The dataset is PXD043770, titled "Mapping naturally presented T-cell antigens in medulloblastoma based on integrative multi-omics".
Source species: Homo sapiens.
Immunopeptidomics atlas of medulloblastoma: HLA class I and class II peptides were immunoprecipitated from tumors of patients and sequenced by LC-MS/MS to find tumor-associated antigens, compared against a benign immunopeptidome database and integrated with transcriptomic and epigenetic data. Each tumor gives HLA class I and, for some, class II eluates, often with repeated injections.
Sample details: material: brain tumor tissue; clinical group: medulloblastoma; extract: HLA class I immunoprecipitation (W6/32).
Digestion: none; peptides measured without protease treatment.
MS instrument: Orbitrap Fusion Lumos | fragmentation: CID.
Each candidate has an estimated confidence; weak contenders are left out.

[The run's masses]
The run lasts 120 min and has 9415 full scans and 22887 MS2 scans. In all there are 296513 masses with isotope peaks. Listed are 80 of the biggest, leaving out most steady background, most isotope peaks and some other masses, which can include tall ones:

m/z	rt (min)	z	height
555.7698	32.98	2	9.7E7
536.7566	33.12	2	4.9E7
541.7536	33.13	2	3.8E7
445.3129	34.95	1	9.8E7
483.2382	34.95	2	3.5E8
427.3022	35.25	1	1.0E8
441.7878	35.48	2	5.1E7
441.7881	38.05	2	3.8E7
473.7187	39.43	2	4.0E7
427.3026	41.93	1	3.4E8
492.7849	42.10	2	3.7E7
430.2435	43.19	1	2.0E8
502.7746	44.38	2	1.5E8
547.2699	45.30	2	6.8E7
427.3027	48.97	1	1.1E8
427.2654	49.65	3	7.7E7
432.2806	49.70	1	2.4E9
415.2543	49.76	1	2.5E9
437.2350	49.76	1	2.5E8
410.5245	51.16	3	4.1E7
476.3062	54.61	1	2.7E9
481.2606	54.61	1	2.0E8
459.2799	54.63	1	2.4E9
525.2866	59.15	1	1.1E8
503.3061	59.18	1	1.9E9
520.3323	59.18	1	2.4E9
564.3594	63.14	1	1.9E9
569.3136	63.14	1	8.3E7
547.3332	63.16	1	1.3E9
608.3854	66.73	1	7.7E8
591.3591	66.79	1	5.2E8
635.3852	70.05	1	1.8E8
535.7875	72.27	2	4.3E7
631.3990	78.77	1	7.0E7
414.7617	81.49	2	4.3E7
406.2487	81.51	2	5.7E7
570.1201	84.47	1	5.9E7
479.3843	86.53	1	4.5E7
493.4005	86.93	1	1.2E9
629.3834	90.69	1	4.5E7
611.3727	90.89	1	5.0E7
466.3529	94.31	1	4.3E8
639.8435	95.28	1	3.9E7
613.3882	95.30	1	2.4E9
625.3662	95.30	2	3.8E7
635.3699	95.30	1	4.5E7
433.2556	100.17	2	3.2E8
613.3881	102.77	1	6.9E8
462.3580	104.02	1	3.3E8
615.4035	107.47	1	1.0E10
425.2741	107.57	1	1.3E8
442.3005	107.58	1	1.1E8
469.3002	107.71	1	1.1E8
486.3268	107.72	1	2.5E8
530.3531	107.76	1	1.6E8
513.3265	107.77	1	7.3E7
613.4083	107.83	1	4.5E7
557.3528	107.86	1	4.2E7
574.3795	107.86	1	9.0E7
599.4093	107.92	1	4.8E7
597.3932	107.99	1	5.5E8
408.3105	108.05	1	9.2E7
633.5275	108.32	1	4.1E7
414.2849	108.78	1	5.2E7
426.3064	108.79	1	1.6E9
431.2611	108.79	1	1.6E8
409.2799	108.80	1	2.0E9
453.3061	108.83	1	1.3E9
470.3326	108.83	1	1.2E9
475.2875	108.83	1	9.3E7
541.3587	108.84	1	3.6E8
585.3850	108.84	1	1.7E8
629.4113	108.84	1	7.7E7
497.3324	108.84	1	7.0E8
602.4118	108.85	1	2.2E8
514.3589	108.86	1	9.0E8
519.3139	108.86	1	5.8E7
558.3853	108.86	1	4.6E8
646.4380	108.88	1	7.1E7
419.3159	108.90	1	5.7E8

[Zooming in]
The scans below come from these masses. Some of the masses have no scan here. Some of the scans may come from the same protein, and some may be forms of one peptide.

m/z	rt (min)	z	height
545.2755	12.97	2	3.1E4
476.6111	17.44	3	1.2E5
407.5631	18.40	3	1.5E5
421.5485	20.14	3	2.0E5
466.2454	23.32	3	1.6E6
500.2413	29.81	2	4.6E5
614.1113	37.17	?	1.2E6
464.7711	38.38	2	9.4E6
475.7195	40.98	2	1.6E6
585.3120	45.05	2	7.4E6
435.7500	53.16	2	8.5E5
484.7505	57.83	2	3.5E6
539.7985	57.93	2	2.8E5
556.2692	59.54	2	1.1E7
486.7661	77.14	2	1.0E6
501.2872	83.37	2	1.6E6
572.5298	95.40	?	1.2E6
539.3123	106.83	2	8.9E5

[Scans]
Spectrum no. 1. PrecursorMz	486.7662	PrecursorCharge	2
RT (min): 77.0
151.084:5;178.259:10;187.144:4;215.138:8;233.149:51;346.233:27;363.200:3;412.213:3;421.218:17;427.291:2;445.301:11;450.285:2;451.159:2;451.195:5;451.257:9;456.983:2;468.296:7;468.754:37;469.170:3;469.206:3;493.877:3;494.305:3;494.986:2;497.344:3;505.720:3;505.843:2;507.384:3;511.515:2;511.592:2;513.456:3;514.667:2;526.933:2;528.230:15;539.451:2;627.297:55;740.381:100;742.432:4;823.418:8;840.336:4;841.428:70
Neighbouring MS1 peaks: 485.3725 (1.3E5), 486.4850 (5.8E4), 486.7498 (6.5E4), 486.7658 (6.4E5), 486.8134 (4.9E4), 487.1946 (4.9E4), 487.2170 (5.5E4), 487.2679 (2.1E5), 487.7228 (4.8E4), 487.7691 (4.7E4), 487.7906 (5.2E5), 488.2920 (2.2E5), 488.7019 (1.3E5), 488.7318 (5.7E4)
Identified fragments:
233.149 → y2
346.233 → y3
445.301 → y4
528.230 → b5
627.297 → b6
740.381 → b7
841.428 → b8
215.138 → y2-H2O
427.291 → y4-H2O
742.432 → y7-H2O
823.418 → b8-H2O
Proposed sequence: DPSEVVITL - secure, 99%

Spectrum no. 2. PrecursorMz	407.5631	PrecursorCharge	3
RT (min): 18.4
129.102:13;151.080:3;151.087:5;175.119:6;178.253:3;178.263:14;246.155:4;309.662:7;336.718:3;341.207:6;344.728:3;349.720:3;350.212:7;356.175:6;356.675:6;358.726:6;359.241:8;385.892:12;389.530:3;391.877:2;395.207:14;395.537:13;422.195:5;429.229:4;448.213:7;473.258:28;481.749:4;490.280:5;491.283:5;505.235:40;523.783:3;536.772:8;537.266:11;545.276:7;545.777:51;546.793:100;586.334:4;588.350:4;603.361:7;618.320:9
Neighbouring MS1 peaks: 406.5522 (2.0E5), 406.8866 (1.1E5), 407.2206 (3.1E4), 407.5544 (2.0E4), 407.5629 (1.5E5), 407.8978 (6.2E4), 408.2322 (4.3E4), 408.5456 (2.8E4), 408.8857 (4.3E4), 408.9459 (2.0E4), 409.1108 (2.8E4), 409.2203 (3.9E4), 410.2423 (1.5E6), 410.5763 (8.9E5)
Identified fragments:
175.119 → y1
448.213 → y4
505.235 → y5
618.320 → y6
309.662 → y6^2+
473.258 → y9^2+
546.793 → y10^2+
603.361 → b5
358.726 → b6^2+
523.783 → b10^2+
429.229 → y8-NH3^2+
586.334 → b5-NH3
349.720 → b6-H2O^2+
350.212 → b6-NH3^2+
Proposed sequence: KFAQKIGGSER - secure, 99%

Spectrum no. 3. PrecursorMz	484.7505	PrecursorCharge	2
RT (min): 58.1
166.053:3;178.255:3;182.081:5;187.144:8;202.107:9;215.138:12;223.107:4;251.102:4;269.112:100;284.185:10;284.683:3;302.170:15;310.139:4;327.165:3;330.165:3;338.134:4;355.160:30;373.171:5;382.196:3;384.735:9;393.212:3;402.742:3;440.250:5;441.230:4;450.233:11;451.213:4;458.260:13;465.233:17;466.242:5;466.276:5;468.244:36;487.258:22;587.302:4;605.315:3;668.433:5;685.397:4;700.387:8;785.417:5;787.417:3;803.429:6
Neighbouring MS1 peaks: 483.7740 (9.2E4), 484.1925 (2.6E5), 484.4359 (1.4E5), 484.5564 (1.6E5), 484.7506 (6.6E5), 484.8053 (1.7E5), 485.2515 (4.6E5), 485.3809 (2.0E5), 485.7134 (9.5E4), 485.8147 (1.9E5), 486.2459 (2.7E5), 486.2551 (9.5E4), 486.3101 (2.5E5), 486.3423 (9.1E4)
Identified fragments:
182.081 → y1
269.112 → y2
382.196 → y3
330.165 → b3
587.302 → b6
700.387 → b7
787.417 → b8
251.102 → y2-H2O
465.233 → y4-H2O
468.244 → b5-H2O
302.170 → a3
187.144 → internal-TI-CO
215.138 → internal-TI
373.171 → internal-SEGV
Proposed sequence: LSEGVTISY - favoured, 70%; else SELKELSY - outside chance, 30%
More than one sequence is compatible with the scan.

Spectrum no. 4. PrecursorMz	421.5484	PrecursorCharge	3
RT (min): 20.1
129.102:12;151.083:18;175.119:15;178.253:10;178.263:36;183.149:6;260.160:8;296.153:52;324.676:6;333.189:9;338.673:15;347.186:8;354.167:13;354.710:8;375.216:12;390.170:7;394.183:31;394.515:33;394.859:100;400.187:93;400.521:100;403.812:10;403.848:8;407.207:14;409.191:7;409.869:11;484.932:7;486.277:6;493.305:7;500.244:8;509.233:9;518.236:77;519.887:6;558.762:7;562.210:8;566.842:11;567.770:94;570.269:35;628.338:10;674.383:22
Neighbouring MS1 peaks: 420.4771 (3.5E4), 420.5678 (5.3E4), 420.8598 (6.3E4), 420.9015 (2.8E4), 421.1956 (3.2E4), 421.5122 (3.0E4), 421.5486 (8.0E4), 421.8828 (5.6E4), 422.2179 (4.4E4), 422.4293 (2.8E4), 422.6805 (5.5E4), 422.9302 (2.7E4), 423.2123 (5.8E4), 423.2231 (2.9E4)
Identified fragments:
175.119 → y1
407.207 → y3
570.269 → y4
354.167 → y5^2+
518.236 → y9^2+
567.770 → y10^2+
347.186 → b7^2+
409.191 → y7-H2O^2+
509.233 → y9-H2O^2+
558.762 → y10-H2O^2+
338.673 → b7-NH3^2+
Proposed sequence: KVAEAGHYTMR - secure, 99%

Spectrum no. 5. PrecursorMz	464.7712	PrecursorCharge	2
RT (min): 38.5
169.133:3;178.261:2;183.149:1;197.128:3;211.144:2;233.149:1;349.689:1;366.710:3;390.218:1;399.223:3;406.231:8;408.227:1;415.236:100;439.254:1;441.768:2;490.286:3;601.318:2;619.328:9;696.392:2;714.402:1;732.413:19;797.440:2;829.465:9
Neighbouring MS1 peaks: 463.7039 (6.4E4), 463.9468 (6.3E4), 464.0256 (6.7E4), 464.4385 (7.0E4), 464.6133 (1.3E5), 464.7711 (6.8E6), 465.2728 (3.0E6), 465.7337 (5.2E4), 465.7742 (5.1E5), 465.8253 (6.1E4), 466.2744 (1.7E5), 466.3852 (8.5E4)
Identified fragments:
233.149 → y2
490.286 → y4
619.328 → y5
732.413 → y6
366.710 → y6^2+
829.465 → y7
415.236 → y7^2+
197.128 → b2
439.254 → b4
696.392 → b6
797.440 → b7
399.223 → b7^2+
601.318 → y5-H2O
714.402 → y6-H2O
406.231 → y7-H2O^2+
390.218 → b7-H2O^2+
169.133 → a2
183.149 → internal-PL-CO
211.144 → internal-PL
Proposed sequence: VPLEKETL - secure, 99%

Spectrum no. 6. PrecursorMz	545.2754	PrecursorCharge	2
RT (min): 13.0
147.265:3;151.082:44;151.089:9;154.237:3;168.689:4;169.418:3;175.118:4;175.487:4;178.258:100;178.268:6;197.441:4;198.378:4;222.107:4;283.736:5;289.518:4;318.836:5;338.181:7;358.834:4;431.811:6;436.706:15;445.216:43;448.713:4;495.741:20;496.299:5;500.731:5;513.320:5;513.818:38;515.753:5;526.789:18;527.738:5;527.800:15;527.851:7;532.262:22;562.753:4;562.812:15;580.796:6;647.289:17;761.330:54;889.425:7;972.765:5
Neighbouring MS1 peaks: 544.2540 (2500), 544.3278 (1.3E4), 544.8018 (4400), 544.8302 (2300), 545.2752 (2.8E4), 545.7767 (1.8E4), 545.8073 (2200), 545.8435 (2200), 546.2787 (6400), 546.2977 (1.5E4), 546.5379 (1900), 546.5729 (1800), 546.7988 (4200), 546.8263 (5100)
Identified fragments:
175.118 → y1
338.181 → y2
532.262 → y4
647.289 → y5
761.330 → y6
889.425 → y7
445.216 → y7^2+
495.741 → y8^2+
436.706 → y7-NH3^2+
Proposed sequence: VTKNDGHYR - secure, 99%

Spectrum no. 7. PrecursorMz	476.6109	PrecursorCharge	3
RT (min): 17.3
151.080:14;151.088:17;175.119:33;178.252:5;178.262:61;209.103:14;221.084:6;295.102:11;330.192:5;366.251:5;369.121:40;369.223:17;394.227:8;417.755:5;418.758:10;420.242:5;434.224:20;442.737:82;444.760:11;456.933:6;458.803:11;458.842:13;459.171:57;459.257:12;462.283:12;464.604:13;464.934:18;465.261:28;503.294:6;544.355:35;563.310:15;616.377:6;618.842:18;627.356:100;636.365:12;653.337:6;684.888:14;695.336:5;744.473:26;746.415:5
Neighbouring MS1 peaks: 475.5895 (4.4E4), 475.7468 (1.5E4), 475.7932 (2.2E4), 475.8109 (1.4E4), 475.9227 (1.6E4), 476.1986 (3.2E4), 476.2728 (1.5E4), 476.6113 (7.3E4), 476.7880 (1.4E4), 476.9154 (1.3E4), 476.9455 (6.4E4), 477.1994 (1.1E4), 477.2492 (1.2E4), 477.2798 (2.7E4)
Identified fragments:
175.119 → y1
544.355 → y4
330.192 → y5^2+
746.415 → y6
636.365 → y10^2+
442.737 → b7^2+
563.310 → b9^2+
627.356 → b10^2+
434.224 → b7-NH3^2+
618.842 → b10-NH3^2+
Proposed sequence: RQQLRSDIQKR - secure, 99%

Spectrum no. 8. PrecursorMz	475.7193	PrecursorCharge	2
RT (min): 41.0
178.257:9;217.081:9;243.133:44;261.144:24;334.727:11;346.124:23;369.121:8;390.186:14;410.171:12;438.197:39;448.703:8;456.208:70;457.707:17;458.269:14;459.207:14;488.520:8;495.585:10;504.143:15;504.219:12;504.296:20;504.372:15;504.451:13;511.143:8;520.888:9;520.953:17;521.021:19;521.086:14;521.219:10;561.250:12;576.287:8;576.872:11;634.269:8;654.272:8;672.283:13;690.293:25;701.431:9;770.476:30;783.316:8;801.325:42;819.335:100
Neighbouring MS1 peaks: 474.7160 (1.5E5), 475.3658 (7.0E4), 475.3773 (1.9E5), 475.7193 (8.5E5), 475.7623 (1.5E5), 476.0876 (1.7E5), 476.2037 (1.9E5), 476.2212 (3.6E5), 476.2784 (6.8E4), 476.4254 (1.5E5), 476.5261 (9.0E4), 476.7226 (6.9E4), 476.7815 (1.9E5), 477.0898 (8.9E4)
Identified fragments:
261.144 → y2
390.186 → y3
576.287 → y5
561.250 → b6
690.293 → b7
819.335 → b8
243.133 → y2-H2O
459.207 → y4-H2O
456.208 → b5-H2O
672.283 → b7-H2O
801.325 → b8-H2O
217.081 → internal-SE
346.124 → internal-SEE
Proposed sequence: EASSVSEEL - probable, 85%; else ESSLSGEEL - outside chance, 10%
More than one sequence is compatible with the scan.

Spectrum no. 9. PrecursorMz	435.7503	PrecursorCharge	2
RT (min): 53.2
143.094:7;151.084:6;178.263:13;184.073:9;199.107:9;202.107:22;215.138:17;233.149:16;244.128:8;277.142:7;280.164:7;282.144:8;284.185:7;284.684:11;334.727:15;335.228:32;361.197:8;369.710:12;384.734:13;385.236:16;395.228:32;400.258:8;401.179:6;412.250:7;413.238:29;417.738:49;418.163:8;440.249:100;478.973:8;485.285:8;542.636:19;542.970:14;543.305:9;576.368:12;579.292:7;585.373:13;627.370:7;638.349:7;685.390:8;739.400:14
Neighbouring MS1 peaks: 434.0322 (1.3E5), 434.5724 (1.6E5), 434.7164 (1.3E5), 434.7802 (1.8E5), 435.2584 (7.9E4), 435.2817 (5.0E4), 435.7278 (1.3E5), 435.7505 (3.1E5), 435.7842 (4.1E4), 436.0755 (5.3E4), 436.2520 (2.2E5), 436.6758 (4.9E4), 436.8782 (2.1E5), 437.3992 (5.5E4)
Identified fragments:
233.149 → y2
627.370 → y6
244.128 → b3
440.249 → b5
638.349 → b7
739.400 → b8
215.138 → y2-H2O
413.238 → y4-H2O
395.228 → internal-PVPT
Proposed sequence: TAAPVPTTL - favoured, 70%; else AATPVPTIT - outside chance, 20%; else PGTLAPTTL - outside chance, 5%
More than one sequence is compatible with the scan.

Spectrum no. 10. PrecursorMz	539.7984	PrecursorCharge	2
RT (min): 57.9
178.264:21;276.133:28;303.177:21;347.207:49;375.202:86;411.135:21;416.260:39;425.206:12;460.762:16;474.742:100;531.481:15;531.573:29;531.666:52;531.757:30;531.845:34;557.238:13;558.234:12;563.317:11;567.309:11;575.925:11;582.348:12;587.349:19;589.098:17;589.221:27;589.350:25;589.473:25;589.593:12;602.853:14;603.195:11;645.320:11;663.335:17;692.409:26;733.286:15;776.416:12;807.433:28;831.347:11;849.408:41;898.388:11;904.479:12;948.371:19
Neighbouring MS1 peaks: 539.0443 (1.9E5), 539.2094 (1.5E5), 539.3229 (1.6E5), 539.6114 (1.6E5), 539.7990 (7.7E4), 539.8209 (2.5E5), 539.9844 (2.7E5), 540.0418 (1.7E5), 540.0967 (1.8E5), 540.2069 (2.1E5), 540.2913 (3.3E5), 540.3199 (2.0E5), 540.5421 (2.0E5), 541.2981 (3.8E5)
Identified fragments:
303.177 → y2
416.260 → y3
692.409 → y5
807.433 → y6
460.762 → y7^2+
663.335 → b6
776.416 → b7
904.479 → b8
645.320 → b6-H2O
Proposed sequence: GTLDYILQR - secure, 98%

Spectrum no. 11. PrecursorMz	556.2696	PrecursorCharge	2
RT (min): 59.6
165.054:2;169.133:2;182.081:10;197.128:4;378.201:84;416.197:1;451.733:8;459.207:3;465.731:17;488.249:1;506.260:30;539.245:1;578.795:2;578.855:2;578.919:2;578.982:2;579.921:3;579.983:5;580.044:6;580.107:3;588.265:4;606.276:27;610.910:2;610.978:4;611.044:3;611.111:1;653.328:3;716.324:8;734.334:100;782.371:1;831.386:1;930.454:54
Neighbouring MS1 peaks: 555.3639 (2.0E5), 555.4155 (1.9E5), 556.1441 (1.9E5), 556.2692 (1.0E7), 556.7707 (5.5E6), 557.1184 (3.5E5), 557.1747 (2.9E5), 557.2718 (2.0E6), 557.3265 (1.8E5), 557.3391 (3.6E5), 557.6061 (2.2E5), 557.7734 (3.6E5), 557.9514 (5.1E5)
Identified fragments:
182.081 → y1
378.201 → y3
506.260 → y4
653.328 → y5
782.371 → y6
459.207 → b4
606.276 → b5
734.334 → b6
831.386 → b7
930.454 → b8
488.249 → y4-H2O
588.265 → b5-H2O
716.324 → b6-H2O
169.133 → internal-PV-CO
197.128 → internal-PV
Proposed sequence: VTEEFQPVY - secure, 99%

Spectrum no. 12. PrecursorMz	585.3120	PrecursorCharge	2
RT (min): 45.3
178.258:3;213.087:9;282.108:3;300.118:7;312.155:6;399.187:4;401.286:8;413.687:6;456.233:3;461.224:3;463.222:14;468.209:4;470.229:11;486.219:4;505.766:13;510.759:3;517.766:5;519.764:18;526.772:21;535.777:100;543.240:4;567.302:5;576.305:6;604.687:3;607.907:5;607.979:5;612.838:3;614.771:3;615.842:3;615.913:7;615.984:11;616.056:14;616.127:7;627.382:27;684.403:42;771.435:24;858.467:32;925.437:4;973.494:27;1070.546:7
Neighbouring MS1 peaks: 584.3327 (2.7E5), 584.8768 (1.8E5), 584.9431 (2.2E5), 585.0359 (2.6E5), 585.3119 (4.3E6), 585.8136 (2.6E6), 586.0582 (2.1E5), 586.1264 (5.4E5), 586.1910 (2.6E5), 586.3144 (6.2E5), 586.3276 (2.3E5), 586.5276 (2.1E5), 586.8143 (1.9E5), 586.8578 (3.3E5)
Identified fragments:
401.286 → y3
627.382 → y5
684.403 → y6
771.435 → y7
858.467 → y8
973.494 → y9
1070.546 → y10
535.777 → y10^2+
312.155 → b3
399.187 → b4
486.219 → b5
543.240 → b6
925.437 → b9
463.222 → b9^2+
519.764 → b10^2+
526.772 → y10-H2O^2+
468.209 → b5-H2O
510.759 → b10-H2O^2+
576.305 → precursor-H2O^2+
213.087 → internal-PD
282.108 → internal-PDS-H2O
300.118 → internal-PDS
Proposed sequence: VPDSSGPERIL - secure, 99%

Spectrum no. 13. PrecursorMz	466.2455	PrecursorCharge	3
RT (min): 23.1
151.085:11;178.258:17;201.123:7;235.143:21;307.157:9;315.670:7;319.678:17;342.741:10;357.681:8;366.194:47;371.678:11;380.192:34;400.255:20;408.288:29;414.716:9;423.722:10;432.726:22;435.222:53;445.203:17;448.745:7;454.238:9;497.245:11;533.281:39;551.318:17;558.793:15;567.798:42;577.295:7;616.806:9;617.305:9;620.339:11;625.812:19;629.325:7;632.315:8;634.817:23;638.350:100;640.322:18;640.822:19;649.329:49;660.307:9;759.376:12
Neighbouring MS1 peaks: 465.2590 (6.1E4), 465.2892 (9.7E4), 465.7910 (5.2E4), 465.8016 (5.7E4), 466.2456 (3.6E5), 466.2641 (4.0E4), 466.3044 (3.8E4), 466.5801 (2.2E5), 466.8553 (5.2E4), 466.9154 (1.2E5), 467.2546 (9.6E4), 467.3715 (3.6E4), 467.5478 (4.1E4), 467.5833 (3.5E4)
Identified fragments:
551.318 → y4
638.350 → y5
319.678 → y5^2+
432.726 → y7^2+
567.798 → y9^2+
649.329 → y10^2+
533.281 → b4
315.670 → b5^2+
759.376 → b6
380.192 → b6^2+
497.245 → b8^2+
625.812 → b10^2+
620.339 → y5-H2O
423.722 → y7-H2O^2+
558.793 → y9-H2O^2+
640.322 → y10-H2O^2+
640.822 → y10-NH3^2+
307.157 → b5-NH3^2+
371.678 → b6-NH3^2+
616.806 → b10-H2O^2+
235.143 → a2
617.305 → b10-H2O^2+ isotope
Proposed sequence: VYRNPESFKEK - secure, 99%

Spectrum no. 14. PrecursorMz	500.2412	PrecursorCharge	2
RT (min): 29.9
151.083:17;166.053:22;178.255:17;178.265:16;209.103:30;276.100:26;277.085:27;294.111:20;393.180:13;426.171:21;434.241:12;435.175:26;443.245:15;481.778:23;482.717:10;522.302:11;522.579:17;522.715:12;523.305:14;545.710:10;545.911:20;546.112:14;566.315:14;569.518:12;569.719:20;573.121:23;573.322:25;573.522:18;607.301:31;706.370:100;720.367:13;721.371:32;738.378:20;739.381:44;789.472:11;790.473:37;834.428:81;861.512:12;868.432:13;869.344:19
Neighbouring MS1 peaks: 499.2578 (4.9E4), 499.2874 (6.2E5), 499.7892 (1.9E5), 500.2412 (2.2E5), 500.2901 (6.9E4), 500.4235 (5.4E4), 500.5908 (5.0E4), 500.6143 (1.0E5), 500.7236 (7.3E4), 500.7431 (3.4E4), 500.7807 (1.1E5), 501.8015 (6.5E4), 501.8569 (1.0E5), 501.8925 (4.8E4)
Identified fragments:
166.053 → y1
294.111 → y2
393.180 → y3
868.432 → y8
607.301 → b6
706.370 → b7
834.428 → b8
276.100 → y2-H2O
277.085 → y2-NH3
Proposed sequence: MPVHAAVQM[+15.9949] - secure, 99%

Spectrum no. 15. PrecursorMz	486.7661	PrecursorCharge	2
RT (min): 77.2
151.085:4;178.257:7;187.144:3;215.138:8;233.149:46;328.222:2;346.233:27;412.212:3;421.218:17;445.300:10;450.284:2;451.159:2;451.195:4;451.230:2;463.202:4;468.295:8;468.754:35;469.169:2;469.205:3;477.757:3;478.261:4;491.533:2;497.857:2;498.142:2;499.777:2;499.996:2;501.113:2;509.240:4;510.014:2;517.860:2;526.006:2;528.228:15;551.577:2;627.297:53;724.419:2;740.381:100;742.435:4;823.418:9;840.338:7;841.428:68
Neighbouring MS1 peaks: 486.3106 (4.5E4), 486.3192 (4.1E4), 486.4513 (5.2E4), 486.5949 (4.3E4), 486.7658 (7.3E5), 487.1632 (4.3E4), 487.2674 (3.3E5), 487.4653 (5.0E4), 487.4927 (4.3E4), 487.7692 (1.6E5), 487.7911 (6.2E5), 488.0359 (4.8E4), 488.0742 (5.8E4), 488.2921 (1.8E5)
The same precursor as scan 1 and at about the same time. The peaks in common include scan 1's b5, b6, b7, b8, y2, y3 and y4.
Identified fragments:
233.149 → y2
346.233 → y3
445.300 → y4
528.228 → b5
627.297 → b6
740.381 → b7
841.428 → b8
215.138 → y2-H2O
328.222 → y3-H2O
742.435 → y7-H2O
823.418 → b8-H2O
477.757 → precursor-H2O^2+
Proposed sequence: DPSEVVITL - secure, 99%

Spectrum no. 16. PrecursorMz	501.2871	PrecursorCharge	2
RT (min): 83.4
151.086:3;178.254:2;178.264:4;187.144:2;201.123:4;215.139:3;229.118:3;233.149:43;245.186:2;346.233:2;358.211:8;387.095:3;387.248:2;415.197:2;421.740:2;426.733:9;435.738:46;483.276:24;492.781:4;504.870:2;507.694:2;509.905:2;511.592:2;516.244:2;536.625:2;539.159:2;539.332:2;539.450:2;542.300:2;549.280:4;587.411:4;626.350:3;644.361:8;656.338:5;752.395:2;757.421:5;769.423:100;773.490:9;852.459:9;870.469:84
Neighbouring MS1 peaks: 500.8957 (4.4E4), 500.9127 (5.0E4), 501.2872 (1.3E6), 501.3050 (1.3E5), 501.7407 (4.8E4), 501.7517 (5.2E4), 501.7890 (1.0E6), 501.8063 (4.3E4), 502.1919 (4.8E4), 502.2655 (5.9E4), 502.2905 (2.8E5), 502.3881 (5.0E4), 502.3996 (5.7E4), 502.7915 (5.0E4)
Identified fragments:
233.149 → y2
346.233 → y3
644.361 → y6
358.211 → b3
542.300 → b5
656.338 → b6
769.423 → b7
870.469 → b8
215.139 → y2-H2O
626.350 → y6-H2O
752.395 → b7-NH3
852.459 → b8-H2O
Proposed sequence: LPFPSNITL - secure, 99%

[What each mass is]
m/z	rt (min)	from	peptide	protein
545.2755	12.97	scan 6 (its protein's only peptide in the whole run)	VTKNDGHYR	TAGLN (rests on one peptide)
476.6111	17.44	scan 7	RQQLRSDIQKR	BAG6
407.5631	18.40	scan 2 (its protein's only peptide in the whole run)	KFAQKIGGSER	CSRP1 (rests on one peptide)
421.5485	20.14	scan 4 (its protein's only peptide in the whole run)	KVAEAGHYTMR	PDGFRB (rests on one peptide)
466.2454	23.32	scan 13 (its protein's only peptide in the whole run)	VYRNPESFKEK	HIGD2A (rests on one peptide)
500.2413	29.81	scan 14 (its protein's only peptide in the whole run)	MPVHAAVQM[+15.9949]	HLTF (rests on one peptide)
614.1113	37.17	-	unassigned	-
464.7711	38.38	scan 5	VPLEKETL	NES
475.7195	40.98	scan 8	EASSVSEEL	FTO
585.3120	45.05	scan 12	VPDSSGPERIL	HNRNPK
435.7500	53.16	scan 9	TAAPVPTTL (uncertain)	CNOT9, if the peptide is right
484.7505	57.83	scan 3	LSEGVTISY (uncertain)	ITGB1, if the peptide is right
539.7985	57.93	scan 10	GTLDYILQR	FTO
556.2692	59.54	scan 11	VTEEFQPVY	ITGB1
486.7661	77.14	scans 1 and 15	DPSEVVITL	ZNFX1
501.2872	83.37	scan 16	LPFPSNITL	TEP1
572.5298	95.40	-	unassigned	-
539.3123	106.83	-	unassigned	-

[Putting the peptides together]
- Scans 8 and 10: 2 peptides of Alpha-ketoglutarate-dependent dioxygenase FTO (FTO, Q9C0B1). These scans cover residues 53-61 and 329-337 of its 505 residues.